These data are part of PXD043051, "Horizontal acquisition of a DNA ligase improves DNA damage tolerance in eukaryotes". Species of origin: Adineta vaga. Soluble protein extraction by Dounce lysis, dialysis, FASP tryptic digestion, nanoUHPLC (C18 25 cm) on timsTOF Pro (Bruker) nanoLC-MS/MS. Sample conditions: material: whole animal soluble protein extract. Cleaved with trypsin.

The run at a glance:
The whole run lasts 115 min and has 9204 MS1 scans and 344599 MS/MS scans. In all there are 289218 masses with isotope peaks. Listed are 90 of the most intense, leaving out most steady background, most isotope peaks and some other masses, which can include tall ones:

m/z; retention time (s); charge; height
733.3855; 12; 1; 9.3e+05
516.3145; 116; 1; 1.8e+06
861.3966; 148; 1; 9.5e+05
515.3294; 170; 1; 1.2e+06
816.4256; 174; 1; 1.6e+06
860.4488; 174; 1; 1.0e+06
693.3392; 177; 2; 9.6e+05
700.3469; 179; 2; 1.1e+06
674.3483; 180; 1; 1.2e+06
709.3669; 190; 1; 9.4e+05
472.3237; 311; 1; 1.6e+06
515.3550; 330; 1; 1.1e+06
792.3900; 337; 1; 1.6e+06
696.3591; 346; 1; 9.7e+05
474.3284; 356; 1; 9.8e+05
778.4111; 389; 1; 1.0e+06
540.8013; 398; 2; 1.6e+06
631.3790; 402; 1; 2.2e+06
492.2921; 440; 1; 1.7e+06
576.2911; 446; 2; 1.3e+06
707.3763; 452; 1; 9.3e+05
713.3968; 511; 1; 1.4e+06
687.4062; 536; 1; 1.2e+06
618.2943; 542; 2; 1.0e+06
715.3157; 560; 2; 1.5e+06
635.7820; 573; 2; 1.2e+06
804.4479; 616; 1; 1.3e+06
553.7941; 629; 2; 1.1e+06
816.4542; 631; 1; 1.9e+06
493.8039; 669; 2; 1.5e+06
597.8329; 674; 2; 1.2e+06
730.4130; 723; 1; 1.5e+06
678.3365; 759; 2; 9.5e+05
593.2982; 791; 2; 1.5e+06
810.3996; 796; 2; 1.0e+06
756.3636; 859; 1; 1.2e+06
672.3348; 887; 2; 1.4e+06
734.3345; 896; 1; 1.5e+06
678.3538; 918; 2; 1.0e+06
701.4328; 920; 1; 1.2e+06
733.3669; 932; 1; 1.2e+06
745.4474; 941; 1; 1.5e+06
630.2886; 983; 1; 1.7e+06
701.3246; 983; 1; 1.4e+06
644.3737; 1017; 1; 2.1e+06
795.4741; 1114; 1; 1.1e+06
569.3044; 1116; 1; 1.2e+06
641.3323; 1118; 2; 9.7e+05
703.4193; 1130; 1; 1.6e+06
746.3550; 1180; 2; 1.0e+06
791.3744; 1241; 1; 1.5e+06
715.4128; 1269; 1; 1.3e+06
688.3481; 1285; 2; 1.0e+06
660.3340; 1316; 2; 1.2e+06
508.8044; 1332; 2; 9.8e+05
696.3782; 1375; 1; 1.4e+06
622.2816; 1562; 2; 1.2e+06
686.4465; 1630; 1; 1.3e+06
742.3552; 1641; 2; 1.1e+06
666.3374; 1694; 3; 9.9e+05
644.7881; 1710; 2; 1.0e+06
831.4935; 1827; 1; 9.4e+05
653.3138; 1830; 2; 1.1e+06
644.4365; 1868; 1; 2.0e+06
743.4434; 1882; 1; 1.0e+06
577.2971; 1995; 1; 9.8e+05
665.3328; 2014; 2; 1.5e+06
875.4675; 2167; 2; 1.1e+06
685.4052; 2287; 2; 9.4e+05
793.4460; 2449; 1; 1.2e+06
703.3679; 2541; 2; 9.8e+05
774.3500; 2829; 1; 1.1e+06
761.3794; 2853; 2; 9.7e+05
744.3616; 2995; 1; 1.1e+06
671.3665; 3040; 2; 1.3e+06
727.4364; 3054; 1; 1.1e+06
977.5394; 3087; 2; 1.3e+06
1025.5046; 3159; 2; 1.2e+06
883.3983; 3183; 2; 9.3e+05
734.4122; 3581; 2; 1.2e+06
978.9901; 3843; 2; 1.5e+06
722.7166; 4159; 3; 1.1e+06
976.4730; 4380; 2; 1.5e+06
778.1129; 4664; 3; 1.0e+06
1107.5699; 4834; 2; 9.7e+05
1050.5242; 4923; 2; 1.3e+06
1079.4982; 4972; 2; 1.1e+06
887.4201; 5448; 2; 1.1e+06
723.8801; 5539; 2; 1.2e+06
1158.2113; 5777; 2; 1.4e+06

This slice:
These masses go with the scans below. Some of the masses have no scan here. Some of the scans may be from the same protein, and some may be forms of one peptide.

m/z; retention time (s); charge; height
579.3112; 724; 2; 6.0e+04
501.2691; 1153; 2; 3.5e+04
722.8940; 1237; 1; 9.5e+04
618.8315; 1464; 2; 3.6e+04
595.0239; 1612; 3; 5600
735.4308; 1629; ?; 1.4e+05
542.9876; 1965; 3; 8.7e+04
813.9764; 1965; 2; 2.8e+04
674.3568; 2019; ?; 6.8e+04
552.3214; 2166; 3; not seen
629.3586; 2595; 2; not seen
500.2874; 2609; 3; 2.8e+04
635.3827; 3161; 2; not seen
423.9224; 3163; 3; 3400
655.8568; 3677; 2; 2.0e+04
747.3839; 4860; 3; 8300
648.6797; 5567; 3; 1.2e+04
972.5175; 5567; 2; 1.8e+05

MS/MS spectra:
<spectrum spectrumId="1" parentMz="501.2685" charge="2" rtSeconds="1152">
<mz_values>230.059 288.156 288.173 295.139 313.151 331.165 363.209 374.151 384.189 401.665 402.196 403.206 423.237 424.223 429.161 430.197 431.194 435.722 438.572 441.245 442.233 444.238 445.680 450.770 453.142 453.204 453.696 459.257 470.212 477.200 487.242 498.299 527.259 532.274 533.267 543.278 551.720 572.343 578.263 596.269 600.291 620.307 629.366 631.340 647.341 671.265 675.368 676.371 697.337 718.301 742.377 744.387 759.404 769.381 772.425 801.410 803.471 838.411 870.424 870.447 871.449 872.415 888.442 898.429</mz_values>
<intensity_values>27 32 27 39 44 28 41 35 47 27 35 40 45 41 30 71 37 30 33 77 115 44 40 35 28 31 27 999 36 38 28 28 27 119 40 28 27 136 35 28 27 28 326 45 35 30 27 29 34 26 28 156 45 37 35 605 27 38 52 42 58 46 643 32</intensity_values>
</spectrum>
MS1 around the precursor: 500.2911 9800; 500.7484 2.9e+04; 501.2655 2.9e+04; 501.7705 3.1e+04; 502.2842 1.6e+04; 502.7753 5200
Explained peaks: {"459.257": "y4", "572.343": "y5", "629.366": "y6", "744.387": "y7", "801.410": "y8", "888.442": "y9", "430.197": "b5", "543.278": "b6", "441.245": "y4-H2O", "442.233": "y4-NH3", "870.424": "y9-H2O", "435.722": "y9-H2O 2+", "838.411": "b9-NH3", "402.196": "a5", "295.139": "internal PNT-H2O", "313.151": "internal PNT"}
What it could be:
- LSGDGLPNTK, probability 0.99

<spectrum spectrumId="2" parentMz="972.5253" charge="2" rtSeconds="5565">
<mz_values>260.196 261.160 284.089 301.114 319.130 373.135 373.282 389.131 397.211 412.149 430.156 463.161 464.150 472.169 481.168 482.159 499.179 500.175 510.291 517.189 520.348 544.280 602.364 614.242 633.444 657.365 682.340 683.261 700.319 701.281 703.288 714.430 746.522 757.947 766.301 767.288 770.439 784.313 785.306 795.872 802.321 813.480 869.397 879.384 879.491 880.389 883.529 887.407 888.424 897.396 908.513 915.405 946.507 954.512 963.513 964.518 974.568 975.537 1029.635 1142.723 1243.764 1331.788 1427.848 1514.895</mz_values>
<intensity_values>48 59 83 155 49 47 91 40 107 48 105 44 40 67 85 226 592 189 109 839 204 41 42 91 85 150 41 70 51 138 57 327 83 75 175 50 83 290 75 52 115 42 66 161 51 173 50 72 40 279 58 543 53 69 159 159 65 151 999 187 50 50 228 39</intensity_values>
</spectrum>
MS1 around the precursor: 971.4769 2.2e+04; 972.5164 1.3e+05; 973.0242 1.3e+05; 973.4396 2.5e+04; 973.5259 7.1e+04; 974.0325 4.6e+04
Explained peaks: {"260.196": "y2", "373.282": "y3", "520.348": "y4", "746.522": "y6", "1029.635": "y9", "1142.723": "y10", "1243.764": "y11", "1427.848": "y13", "714.430": "y13 2+", "1514.895": "y14", "757.947": "y14 2+", "879.491": "y16 2+", "430.156": "b4", "517.189": "b5", "614.242": "b6", "701.281": "b7", "802.321": "b8", "915.405": "b9", "284.089": "b3-H2O", "412.149": "b4-H2O", "499.179": "b5-H2O", "683.261": "b7-H2O", "784.313": "b8-H2O", "785.306": "b8-NH3", "897.396": "b9-H2O", "887.407": "a9", "963.513": "prec-H2O 2+", "261.160": "internal IF", "301.114": "internal GDQ", "397.211": "internal IPAD", "510.291": "internal PADII", "657.365": "internal PADIIF"}
What it could be:
- EGDQSPSTIPADIIFIIK, probability 0.99

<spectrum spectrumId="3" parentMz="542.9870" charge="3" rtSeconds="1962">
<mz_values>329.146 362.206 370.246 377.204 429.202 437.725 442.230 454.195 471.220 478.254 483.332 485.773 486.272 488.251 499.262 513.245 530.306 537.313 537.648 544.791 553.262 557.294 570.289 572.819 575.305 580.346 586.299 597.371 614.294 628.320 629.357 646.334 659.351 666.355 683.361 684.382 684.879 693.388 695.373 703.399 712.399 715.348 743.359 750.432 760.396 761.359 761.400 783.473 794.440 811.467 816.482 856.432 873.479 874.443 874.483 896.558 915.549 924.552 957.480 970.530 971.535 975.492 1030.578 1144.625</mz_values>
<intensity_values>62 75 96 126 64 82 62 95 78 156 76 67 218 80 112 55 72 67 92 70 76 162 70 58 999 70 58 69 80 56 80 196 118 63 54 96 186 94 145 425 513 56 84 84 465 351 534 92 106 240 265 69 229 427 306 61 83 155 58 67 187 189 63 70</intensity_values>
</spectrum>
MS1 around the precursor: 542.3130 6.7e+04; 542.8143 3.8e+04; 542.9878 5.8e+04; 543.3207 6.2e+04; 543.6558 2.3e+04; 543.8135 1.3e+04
Explained peaks: {"377.204": "y3", "478.254": "y4", "575.305": "y5", "703.399": "y6", "816.482": "y7", "915.549": "y8", "1030.578": "y9", "1144.625": "y10", "572.819": "y10 2+", "629.357": "y11 2+", "693.388": "y12 2+", "370.246": "b3", "483.332": "b4", "597.371": "b5", "712.399": "b6", "811.467": "b7", "924.552": "b8", "557.294": "y5-H2O", "684.382": "y12-H2O 2+", "684.879": "y12-NH3 2+", "580.346": "b5-NH3", "695.373": "b6-NH3", "794.440": "b7-NH3", "783.473": "a7", "896.558": "a8", "537.313": "prec-NH3 3+", "329.146": "internal NDV", "429.202": "internal PTTE", "442.230": "internal LNDV", "471.220": "internal QLND", "537.648": "prec-NH3 3+ iso1"}
What it could be:
- KLQLNDVIKPTTEK, probability 0.99
Another precursor seems to contribute: LPITENQIR, charge 2, m/z 542.31; its peaks: y4 530.306, y5 659.351, y6 760.396, y7 873.479, y8 970.530

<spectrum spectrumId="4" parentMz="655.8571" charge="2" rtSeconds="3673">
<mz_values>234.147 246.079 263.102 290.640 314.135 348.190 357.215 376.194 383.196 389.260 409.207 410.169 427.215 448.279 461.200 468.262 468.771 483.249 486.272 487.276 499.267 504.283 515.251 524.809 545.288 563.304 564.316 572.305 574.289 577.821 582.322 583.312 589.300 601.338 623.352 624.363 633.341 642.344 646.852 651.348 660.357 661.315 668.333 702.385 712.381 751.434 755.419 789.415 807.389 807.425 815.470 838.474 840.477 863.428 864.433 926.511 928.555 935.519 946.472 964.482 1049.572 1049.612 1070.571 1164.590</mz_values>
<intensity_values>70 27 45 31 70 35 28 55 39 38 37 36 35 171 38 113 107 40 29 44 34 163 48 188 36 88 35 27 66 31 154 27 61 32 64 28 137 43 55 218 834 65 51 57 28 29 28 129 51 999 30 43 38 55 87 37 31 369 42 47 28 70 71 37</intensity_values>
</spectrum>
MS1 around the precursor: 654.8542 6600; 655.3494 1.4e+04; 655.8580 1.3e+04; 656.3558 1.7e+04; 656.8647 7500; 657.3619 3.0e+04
Explained peaks: {"234.147": "y2", "448.279": "y4", "563.304": "y5", "660.357": "y6", "807.425": "y7", "935.519": "y8", "468.262": "y8 2+", "524.809": "y9 2+", "582.322": "y10 2+", "263.102": "b2", "504.283": "b4", "651.348": "b5", "863.428": "b7", "964.482": "b8", "1164.590": "b10", "545.288": "y5-H2O", "642.344": "y6-H2O", "789.415": "y7-H2O", "486.272": "b4-H2O", "633.341": "b5-H2O", "946.472": "b8-H2O", "574.289": "b10-NH3 2+", "348.190": "a3", "623.352": "a5", "646.852": "prec-H2O 2+", "314.135": "internal PDT", "357.215": "internal DIK", "461.200": "internal FPDT"}
What it could be:
- FDIKFPDTLSK, probability 0.99

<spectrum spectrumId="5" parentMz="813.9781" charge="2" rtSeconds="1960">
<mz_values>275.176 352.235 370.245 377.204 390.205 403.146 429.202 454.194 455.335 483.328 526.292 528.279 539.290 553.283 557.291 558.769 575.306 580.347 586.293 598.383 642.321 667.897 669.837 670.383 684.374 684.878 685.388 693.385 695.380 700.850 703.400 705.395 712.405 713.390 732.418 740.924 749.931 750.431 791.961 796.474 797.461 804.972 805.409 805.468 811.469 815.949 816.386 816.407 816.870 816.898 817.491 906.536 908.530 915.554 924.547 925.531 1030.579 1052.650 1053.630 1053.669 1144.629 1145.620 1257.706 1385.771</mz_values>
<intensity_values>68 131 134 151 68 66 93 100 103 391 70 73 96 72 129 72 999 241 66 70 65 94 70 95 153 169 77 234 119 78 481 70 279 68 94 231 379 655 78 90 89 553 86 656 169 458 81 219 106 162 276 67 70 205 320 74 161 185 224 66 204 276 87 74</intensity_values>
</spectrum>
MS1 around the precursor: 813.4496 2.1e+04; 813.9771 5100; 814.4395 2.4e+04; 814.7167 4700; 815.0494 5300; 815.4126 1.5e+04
The same neutral mass as scan 3, in a different charge state and at about the same time. Shared peaks include that scan's b8, y3, y5, y6, y8, y9, y10 and y12 2+.
Explained peaks: {"377.204": "y3", "575.306": "y5", "703.400": "y6", "915.554": "y8", "1030.579": "y9", "1144.629": "y10", "1257.706": "y11", "1385.771": "y12", "693.385": "y12 2+", "749.931": "y13 2+", "370.245": "b3", "483.328": "b4", "712.405": "b6", "811.469": "b7", "924.547": "b8", "1052.650": "b9", "740.924": "b13 2+", "557.291": "y5-H2O", "685.388": "y6-H2O", "684.374": "y12-H2O 2+", "684.878": "y12-NH3 2+", "352.235": "b3-H2O", "580.347": "b5-NH3", "695.380": "b6-NH3", "906.536": "b8-H2O", "667.897": "b12-NH3 2+", "732.418": "b13-NH3 2+", "455.335": "a4", "804.972": "prec-H2O 2+", "805.468": "prec-NH3 2+", "429.202": "internal PTTE", "750.431": "y13 2+ iso1"}
What it could be:
- KLQLNDVIKPTTEK, probability 0.99

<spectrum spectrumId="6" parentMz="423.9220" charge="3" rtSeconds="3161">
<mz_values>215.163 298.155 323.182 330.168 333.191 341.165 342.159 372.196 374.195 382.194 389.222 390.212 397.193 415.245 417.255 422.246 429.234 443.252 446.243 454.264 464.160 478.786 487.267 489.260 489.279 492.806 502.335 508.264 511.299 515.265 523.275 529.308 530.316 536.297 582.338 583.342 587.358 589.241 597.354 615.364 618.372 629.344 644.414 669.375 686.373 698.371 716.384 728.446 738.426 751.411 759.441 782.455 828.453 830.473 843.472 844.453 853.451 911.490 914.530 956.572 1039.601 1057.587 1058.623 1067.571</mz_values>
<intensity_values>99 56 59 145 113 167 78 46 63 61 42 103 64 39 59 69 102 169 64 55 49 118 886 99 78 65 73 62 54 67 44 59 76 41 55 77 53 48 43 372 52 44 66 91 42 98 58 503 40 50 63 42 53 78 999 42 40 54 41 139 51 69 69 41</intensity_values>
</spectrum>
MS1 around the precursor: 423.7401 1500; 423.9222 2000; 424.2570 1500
Explained peaks: {"333.191": "y2", "390.212": "y3", "487.267": "y4", "615.364": "y5", "728.446": "y6", "843.472": "y7", "422.246": "y7 2+", "956.572": "y8", "478.786": "y8 2+", "1057.587": "y9", "529.308": "y9 2+", "1039.601": "y9-H2O", "330.168": "internal TID", "443.252": "internal LTID", "454.264": "internal DIKP"}
What it could be:
- VLTIDIKPGWK, probability 0.99

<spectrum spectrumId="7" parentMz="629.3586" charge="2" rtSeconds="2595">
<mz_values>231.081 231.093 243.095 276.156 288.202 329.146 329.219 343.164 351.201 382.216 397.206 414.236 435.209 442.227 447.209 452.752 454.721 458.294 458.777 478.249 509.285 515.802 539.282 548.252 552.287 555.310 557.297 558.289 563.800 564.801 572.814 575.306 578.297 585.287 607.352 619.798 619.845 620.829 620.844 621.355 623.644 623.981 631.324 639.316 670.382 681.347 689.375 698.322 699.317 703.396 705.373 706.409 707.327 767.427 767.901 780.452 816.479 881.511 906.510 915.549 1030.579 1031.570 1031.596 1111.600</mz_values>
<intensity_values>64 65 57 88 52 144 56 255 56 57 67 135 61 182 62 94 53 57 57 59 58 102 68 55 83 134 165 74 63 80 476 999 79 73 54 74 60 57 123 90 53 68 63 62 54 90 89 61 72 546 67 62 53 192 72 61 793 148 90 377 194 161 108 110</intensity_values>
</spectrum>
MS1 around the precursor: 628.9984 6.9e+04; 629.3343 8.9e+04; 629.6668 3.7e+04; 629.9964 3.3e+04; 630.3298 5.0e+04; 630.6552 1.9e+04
Compared with scan 3, the neutral mass is about 369.24 Da lighter. Shared peaks include scan 3's y4, y5, y6, y7, y8, y9 and y10 2+. Shifted by that mass: that scan's b6 to 343.164 (b3 here), b7 to 442.227 (b4 here), b8 to 555.310 (b5 here).
Explained peaks: {"276.156": "y2", "478.249": "y4", "575.306": "y5", "703.396": "y6", "816.479": "y7", "915.549": "y8", "1030.579": "y9", "515.802": "y9 2+", "572.814": "y10 2+", "343.164": "b3", "442.227": "b4", "555.310": "b5", "780.452": "b7", "881.511": "b8", "1111.600": "b10", "557.297": "y5-H2O", "563.800": "y10-H2O 2+", "382.216": "b7-NH3 2+", "414.236": "a4", "620.844": "prec-NH3 2+", "329.146": "internal NDV"}
What it could be:
- LNDVIKPTTEK, probability 0.99

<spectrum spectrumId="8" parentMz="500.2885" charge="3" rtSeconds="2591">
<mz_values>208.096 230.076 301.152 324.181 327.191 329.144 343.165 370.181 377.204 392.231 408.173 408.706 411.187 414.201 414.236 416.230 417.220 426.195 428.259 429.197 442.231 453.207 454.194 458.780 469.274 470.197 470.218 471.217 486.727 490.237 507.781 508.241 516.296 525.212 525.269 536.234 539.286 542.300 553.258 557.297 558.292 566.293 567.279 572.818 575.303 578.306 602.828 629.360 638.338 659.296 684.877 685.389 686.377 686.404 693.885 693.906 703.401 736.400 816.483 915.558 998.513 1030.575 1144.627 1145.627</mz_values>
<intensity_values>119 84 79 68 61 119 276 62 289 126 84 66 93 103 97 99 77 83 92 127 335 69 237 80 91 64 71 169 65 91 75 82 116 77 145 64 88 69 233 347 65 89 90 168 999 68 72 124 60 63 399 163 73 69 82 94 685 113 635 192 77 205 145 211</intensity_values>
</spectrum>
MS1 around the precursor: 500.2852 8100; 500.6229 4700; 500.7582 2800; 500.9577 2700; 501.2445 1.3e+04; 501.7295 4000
Against scan 3, this peptide measures about 128.10 Da lighter. The peaks in common include scan 3's y5, y6, y7, y8, y9, y10, y10 2+ and y11 2+. Moved by the same mass: scan 3's b5 to 469.274 (b4 here).
Explained peaks: {"377.204": "y3", "575.303": "y5", "703.401": "y6", "816.483": "y7", "915.558": "y8", "1030.575": "y9", "1144.627": "y10", "572.818": "y10 2+", "629.360": "y11 2+", "469.274": "b4", "557.297": "y5-H2O", "685.389": "y6-H2O", "686.377": "y6-NH3", "684.877": "y12-NH3 2+", "566.293": "b5-H2O", "567.279": "b5-NH3", "230.076": "internal ND", "329.144": "internal NDV", "343.165": "internal LND", "429.197": "internal PTTE", "442.231": "internal LNDV"}
What it could be:
- LQLNDVIKPTTEK, probability 0.99

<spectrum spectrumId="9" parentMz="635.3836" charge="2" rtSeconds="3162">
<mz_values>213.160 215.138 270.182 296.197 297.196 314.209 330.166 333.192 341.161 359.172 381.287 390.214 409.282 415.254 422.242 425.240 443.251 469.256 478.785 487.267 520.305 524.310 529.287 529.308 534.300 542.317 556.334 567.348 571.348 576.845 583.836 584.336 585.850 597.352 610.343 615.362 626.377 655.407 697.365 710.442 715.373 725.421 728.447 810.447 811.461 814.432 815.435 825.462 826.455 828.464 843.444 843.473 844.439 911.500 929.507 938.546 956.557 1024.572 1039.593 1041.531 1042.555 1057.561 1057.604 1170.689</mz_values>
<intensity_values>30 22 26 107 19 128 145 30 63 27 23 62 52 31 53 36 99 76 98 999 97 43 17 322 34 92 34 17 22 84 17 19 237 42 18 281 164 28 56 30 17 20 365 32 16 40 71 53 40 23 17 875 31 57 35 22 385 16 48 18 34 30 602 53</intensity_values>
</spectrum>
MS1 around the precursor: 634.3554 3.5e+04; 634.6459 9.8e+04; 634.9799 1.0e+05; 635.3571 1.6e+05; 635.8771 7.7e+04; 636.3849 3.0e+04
The same neutral mass as scan 6, at another charge and at about the same time. The peaks in common include scan 6's y5, y6, y7, y7 2+, y8, y8 2+, y9 and y9 2+.
Explained peaks: {"333.192": "y2", "390.214": "y3", "487.267": "y4", "615.362": "y5", "728.447": "y6", "843.473": "y7", "422.242": "y7 2+", "956.557": "y8", "478.785": "y8 2+", "1057.604": "y9", "529.308": "y9 2+", "1170.689": "y10", "585.850": "y10 2+", "213.160": "b2", "314.209": "b3", "542.317": "b5", "655.407": "b6", "469.256": "y4-H2O", "825.462": "y7-H2O", "826.455": "y7-NH3", "938.546": "y8-H2O", "1039.593": "y9-H2O", "520.305": "y9-H2O 2+", "576.845": "y10-H2O 2+", "296.197": "b3-H2O", "409.282": "b4-H2O", "524.310": "b5-H2O", "626.377": "prec-H2O 2+", "215.138": "internal LT", "330.166": "internal TID", "341.161": "internal PGW", "443.251": "internal LTID"}
What it could be:
- VLTIDIKPGWK, probability 0.99

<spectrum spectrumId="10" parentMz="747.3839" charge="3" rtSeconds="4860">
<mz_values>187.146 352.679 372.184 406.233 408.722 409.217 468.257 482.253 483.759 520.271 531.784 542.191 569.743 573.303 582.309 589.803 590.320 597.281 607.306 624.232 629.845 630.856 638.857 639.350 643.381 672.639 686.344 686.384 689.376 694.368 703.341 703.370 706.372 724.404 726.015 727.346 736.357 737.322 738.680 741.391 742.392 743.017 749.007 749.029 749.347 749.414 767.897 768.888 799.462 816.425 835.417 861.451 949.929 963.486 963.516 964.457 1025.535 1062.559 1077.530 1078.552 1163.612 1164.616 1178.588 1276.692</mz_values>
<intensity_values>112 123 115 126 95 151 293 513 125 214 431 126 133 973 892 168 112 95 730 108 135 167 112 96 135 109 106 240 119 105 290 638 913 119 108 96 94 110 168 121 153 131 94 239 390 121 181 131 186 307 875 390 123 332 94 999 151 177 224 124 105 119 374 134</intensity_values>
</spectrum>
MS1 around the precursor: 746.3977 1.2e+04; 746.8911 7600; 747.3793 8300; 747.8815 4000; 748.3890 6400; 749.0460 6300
Explained peaks: {"406.233": "y4", "520.271": "y5", "607.306": "y6", "706.372": "y7", "835.417": "y8", "964.457": "y9", "1077.530": "y10", "1178.588": "y11", "589.803": "y11 2+", "703.341": "b6", "816.425": "b7", "408.722": "b7 2+", "963.486": "b8", "482.253": "b8 2+", "1062.559": "b9", "531.784": "b9 2+", "1163.612": "b10", "582.309": "b10 2+", "1276.692": "b11", "638.857": "b11 2+", "703.370": "b12 2+", "767.897": "b13 2+", "573.303": "b10-H2O 2+", "629.845": "b11-H2O 2+", "694.368": "b12-H2O 2+", "741.391": "prec-H2O 3+", "1164.616": "b10 iso1"}
What it could be:
- PPIEHELFVTLEEVSNGTTK, probability 0.99

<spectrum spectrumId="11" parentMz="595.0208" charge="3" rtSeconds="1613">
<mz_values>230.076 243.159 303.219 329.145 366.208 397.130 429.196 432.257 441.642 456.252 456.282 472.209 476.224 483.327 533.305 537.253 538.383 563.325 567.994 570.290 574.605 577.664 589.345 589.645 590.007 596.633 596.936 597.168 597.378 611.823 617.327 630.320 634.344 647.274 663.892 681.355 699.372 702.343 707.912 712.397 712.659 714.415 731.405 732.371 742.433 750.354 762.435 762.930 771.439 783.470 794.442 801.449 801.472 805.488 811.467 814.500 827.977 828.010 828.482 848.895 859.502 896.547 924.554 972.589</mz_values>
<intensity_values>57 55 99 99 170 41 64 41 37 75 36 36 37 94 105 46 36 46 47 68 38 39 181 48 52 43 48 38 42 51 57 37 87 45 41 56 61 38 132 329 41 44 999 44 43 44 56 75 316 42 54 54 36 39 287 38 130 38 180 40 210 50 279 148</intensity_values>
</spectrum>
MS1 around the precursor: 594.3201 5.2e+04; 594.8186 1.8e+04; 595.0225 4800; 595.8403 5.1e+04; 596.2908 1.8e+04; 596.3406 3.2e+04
Relative to scan 5, the neutral mass is about 156.10 Da heavier. Recurring here: that scan's b4, b6, b7 and b8. Shifted by that mass, divided by the ion's charge: scan 5's y3 to 533.305 (y4 here), y5 to 731.405 (y6 here), y6 to 859.502 (y7 here), y12 2+ to 771.439 (y13 2+ here), y13 2+ to 827.977 (y14 2+ here).
Explained peaks: {"303.219": "y2", "432.257": "y3", "533.305": "y4", "634.344": "y5", "731.405": "y6", "366.208": "y6 2+", "859.502": "y7", "972.589": "y8", "771.439": "y13 2+", "827.977": "y14 2+", "483.327": "b4", "597.378": "b5", "712.397": "b6", "811.467": "b7", "924.554": "b8", "617.327": "y5-NH3", "762.435": "y13-H2O 2+", "762.930": "y13-NH3 2+", "794.442": "b7-NH3", "783.470": "a7", "589.345": "prec-NH3 3+", "230.076": "internal ND", "329.145": "internal NDV", "429.196": "internal PTTE", "456.282": "internal DVIK", "828.482": "y14 2+ iso1"}
What it could be:
- KLQLNDVIKPTTEKR, probability 0.99

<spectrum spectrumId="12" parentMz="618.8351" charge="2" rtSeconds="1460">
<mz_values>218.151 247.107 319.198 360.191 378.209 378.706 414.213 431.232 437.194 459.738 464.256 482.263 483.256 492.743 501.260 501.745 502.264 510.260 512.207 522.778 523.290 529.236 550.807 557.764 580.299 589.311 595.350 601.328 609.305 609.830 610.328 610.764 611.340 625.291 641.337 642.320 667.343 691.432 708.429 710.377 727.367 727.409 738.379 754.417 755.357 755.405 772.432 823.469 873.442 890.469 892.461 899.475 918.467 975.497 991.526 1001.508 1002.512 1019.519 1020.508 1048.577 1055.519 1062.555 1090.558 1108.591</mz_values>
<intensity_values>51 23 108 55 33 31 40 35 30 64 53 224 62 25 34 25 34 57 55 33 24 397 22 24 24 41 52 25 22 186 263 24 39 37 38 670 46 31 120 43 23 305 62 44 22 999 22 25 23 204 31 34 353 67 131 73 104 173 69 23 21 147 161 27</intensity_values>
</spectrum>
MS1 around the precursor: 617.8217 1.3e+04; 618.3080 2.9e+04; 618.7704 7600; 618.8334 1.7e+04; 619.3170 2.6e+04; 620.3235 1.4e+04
Explained peaks: {"218.151": "y2", "319.198": "y3", "482.263": "y4", "595.350": "y5", "708.429": "y6", "823.469": "y7", "414.213": "b4", "529.236": "b5", "642.320": "b6", "755.405": "b7", "378.209": "b7 2+", "918.467": "b8", "459.738": "b8 2+", "1019.519": "b9", "510.260": "b9 2+", "1090.558": "b10", "464.256": "y4-H2O", "1062.555": "y10-H2O", "512.207": "b5-NH3", "625.291": "b6-NH3", "738.379": "b7-NH3", "1001.508": "b9-H2O", "501.260": "b9-H2O 2+", "501.745": "b9-NH3 2+", "727.409": "a7", "890.469": "a8", "991.526": "a9", "609.830": "prec-H2O 2+", "610.328": "prec-NH3 2+"}
What it could be:
- REGADLIYTAK, probability 0.99

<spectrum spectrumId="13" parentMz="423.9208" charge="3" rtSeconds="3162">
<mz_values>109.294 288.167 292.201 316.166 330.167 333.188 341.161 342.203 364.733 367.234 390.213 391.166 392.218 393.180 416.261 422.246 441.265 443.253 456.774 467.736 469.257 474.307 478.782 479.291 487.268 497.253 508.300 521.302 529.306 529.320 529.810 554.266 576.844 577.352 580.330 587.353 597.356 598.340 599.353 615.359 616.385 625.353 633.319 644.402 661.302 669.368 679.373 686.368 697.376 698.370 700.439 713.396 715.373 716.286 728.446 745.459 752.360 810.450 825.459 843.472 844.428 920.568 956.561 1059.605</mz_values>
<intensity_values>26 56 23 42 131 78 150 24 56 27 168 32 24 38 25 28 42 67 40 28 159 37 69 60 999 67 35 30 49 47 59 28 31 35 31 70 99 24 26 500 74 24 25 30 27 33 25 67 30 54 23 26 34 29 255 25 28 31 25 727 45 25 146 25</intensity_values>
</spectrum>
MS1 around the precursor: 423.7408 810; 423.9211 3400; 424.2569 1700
Same precursor as scan 6 and at about the same time. The peaks in common include scan 6's y3, y4, y5, y6, y7, y8, y8 2+ and y9 2+.
Explained peaks: {"333.188": "y2", "390.213": "y3", "487.268": "y4", "615.359": "y5", "728.446": "y6", "843.472": "y7", "956.561": "y8", "478.782": "y8 2+", "529.306": "y9 2+", "316.166": "y2-NH3", "469.257": "y4-H2O", "598.340": "y5-NH3", "825.459": "y7-H2O", "576.844": "y10-H2O 2+", "330.167": "internal TID", "341.161": "internal PGW", "342.203": "internal IDI", "443.253": "internal LTID", "529.810": "y9 2+ iso1", "577.352": "y10-H2O 2+ iso1"}
What it could be:
- VLTIDIKPGWK, probability 0.90

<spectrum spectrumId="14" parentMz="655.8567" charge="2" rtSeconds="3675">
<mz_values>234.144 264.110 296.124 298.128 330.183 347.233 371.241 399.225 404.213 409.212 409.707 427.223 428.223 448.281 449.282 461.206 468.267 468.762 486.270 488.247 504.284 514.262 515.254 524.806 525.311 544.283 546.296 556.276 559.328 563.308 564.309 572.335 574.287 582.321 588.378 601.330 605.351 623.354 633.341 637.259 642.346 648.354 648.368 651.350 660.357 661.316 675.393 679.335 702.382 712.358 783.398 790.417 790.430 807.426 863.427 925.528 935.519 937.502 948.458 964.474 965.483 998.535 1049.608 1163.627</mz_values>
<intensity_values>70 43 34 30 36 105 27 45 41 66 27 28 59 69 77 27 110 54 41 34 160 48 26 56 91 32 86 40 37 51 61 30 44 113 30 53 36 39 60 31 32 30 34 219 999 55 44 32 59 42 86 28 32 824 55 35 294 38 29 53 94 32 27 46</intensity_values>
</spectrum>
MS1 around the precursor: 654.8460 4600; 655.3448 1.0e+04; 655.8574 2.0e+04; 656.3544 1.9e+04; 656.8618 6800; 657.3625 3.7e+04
Same precursor as scan 4 and at about the same time. Recurring here: scan 4's y4, y5, y6, y7, y8, y8 2+, y9 2+ and y10 2+.
Explained peaks: {"234.144": "y2", "347.233": "y3", "448.281": "y4", "563.308": "y5", "660.357": "y6", "807.426": "y7", "404.213": "y7 2+", "935.519": "y8", "468.267": "y8 2+", "524.806": "y9 2+", "1163.627": "y10", "582.321": "y10 2+", "504.284": "b4", "651.350": "b5", "863.427": "b7", "964.474": "b8", "642.346": "y6-H2O", "486.270": "b4-H2O", "633.341": "b5-H2O", "574.287": "b10-NH3 2+", "623.354": "a5", "427.223": "internal PDTL", "461.206": "internal FPDT"}
What it could be:
- FDIKFPDTLSK, probability 0.99

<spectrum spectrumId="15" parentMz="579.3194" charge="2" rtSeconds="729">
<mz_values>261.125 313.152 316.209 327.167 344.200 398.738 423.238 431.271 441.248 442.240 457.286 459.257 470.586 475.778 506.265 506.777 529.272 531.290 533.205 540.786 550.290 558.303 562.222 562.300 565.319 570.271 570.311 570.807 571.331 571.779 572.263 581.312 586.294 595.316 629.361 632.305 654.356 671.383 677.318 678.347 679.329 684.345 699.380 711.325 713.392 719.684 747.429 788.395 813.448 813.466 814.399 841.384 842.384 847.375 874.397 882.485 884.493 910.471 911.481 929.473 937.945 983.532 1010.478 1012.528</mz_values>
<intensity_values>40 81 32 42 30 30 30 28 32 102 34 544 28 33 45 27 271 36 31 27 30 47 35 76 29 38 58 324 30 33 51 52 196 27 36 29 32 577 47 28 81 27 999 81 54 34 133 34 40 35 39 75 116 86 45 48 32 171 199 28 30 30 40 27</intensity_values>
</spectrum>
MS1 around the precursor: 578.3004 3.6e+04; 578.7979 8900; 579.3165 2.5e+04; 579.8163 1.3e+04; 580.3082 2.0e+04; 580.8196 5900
Relative to scan 1, this peptide measures about 156.10 Da heavier. The peaks in common include that scan's y4 and y6. Shifted by that mass: that scan's b5 to 586.294 (b6 here), b6 to 699.380 (b7 here).
Explained peaks: {"459.257": "y4", "629.361": "y6", "529.272": "b5", "586.294": "b6", "699.380": "b7", "910.471": "b9", "506.265": "b10 2+", "441.248": "y4-H2O", "558.303": "a6", "671.383": "a7", "882.485": "a9", "570.311": "prec-H2O 2+", "570.807": "prec-NH3 2+", "313.152": "internal PNT"}
What it could be:
- RLSGDGLPNTK, probability 0.95

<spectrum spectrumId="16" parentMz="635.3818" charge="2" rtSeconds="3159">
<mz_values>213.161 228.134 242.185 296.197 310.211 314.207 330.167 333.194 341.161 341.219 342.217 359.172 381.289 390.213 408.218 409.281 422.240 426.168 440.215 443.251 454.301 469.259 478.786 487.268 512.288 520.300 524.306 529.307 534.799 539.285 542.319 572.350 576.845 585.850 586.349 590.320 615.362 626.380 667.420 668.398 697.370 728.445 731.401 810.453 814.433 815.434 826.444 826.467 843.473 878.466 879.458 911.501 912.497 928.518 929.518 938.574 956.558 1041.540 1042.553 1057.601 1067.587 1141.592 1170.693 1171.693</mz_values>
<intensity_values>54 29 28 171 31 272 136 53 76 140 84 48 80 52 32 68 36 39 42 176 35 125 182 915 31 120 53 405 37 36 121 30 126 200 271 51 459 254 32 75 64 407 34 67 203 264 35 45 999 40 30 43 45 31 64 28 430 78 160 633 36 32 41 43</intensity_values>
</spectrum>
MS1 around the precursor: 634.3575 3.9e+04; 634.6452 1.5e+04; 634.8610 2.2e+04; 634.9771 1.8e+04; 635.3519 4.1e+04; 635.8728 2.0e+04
The same precursor as scan 9 and at about the same time. The peaks in common include scan 9's y7, y7 2+, y8, y8 2+, y9, y9 2+, y10 and y10 2+.
Explained peaks: {"333.194": "y2", "390.213": "y3", "487.268": "y4", "615.362": "y5", "728.445": "y6", "843.473": "y7", "422.240": "y7 2+", "956.558": "y8", "478.786": "y8 2+", "1057.601": "y9", "529.307": "y9 2+", "1170.693": "y10", "585.850": "y10 2+", "213.161": "b2", "314.207": "b3", "542.319": "b5", "469.259": "y4-H2O", "826.444": "y7-NH3", "520.300": "y9-H2O 2+", "576.845": "y10-H2O 2+", "296.197": "b3-H2O", "409.281": "b4-H2O", "524.306": "b5-H2O", "626.380": "prec-H2O 2+", "242.185": "internal IK", "330.167": "internal TID", "341.161": "internal PGW", "443.251": "internal LTID", "586.349": "y10 2+ iso1", "1171.693": "y10 iso1"}
What it could be:
- VLTIDIKPGWK, probability 0.99

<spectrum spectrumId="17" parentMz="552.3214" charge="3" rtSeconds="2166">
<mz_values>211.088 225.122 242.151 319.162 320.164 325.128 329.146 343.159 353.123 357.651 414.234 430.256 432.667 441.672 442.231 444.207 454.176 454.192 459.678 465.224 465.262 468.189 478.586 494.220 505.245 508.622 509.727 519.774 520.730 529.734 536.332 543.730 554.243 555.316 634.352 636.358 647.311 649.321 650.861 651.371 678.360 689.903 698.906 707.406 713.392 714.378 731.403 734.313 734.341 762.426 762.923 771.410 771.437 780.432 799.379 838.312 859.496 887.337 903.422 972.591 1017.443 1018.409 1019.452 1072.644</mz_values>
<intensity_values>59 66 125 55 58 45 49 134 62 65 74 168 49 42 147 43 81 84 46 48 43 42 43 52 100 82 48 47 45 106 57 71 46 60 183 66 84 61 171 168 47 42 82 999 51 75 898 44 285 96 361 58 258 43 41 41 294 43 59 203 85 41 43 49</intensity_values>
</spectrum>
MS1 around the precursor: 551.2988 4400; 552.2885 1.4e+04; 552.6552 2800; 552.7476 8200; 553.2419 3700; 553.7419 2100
Relative to scan 11, this peptide measures about 128.10 Da lighter. Shared peaks include that scan's y5, y6, y7, y8 and y13 2+.
Explained peaks: {"634.352": "y5", "731.403": "y6", "859.496": "y7", "430.256": "y7 2+", "972.591": "y8", "536.332": "y9 2+", "650.861": "y11 2+", "707.406": "y12 2+", "771.437": "y13 2+", "242.151": "b2", "713.392": "y6-H2O", "714.378": "y6-NH3", "698.906": "y12-NH3 2+", "762.426": "y13-H2O 2+", "762.923": "y13-NH3 2+", "225.122": "b2-NH3", "329.146": "internal NDV", "343.159": "internal LND", "442.231": "internal LNDV"}
What it could be:
- LQLNDVIKPTTEKR, probability 0.99

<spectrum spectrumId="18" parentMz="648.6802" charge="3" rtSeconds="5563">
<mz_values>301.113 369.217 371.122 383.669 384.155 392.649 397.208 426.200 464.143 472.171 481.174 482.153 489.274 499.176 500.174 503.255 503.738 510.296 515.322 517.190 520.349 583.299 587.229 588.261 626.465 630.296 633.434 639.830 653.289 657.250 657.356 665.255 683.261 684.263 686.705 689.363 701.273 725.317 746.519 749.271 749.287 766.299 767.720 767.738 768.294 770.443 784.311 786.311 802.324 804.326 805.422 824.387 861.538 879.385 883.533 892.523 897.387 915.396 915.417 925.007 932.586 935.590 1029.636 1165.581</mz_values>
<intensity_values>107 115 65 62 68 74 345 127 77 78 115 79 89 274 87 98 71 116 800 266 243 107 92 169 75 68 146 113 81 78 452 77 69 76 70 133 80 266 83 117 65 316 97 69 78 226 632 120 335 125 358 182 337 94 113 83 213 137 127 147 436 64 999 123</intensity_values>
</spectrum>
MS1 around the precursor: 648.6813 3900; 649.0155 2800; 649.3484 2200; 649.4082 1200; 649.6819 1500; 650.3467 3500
The same neutral mass as scan 2, in a different charge state and at about the same time. Recurring here: scan 2's b5, b7, b8, y4, y6 and y9.
Explained peaks: {"520.349": "y4", "633.434": "y5", "746.519": "y6", "861.538": "y7", "932.586": "y8", "1029.636": "y9", "515.322": "y9 2+", "517.190": "b5", "701.273": "b7", "802.324": "b8", "499.176": "b5-H2O", "683.261": "b7-H2O", "784.311": "b8-H2O", "301.113": "internal GDQ", "397.208": "internal IPAD", "489.274": "internal DIIF", "510.296": "internal PADII"}
What it could be:
- EGDQSPSTIPADIIFIIK, probability 0.99

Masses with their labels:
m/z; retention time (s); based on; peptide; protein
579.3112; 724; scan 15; RLSGDGLPNTK; J domain-containing protein (A0A814NJL6)
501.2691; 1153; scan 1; LSGDGLPNTK; J domain-containing protein (A0A814NJL6)
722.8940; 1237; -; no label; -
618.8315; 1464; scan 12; REGADLIYTAK; J domain-containing protein (A0A814NJL6)
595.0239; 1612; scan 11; KLQLNDVIKPTTEKR; J domain-containing protein (A0A814NJL6)
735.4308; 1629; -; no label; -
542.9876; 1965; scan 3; KLQLNDVIKPTTEK; J domain-containing protein (A0A814NJL6)
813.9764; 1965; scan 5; KLQLNDVIKPTTEK; J domain-containing protein (A0A814NJL6)
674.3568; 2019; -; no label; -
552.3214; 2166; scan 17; LQLNDVIKPTTEKR; J domain-containing protein (A0A814NJL6)
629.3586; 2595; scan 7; LNDVIKPTTEK; J domain-containing protein (A0A814NJL6)
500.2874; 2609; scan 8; LQLNDVIKPTTEK; J domain-containing protein (A0A814NJL6)
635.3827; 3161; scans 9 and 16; VLTIDIKPGWK; J domain-containing protein (A0A814NJL6)
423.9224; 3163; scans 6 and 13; VLTIDIKPGWK; J domain-containing protein (A0A814NJL6)
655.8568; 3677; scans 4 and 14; FDIKFPDTLSK; J domain-containing protein (A0A814NJL6)
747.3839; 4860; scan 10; PPIEHELFVTLEEVSNGTTK; J domain-containing protein (A0A814NJL6)
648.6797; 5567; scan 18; EGDQSPSTIPADIIFIIK; J domain-containing protein (A0A814NJL6)
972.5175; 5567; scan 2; EGDQSPSTIPADIIFIIK; J domain-containing protein (A0A814NJL6)

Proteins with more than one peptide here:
- Scans 1, 2, 3, 4, 5, 6, 7, 8, 9, 10, 11, 12, 13, 14, 15, 16, 17 and 18: 12 peptides of J domain-containing protein (XAT740_LOCUS17942, A0A814NJL6, Adineta ricciae). These scans cover residues 157-176, 198-208, 218-235, 244-254, 278-302 and 314-324 of its 336 residues.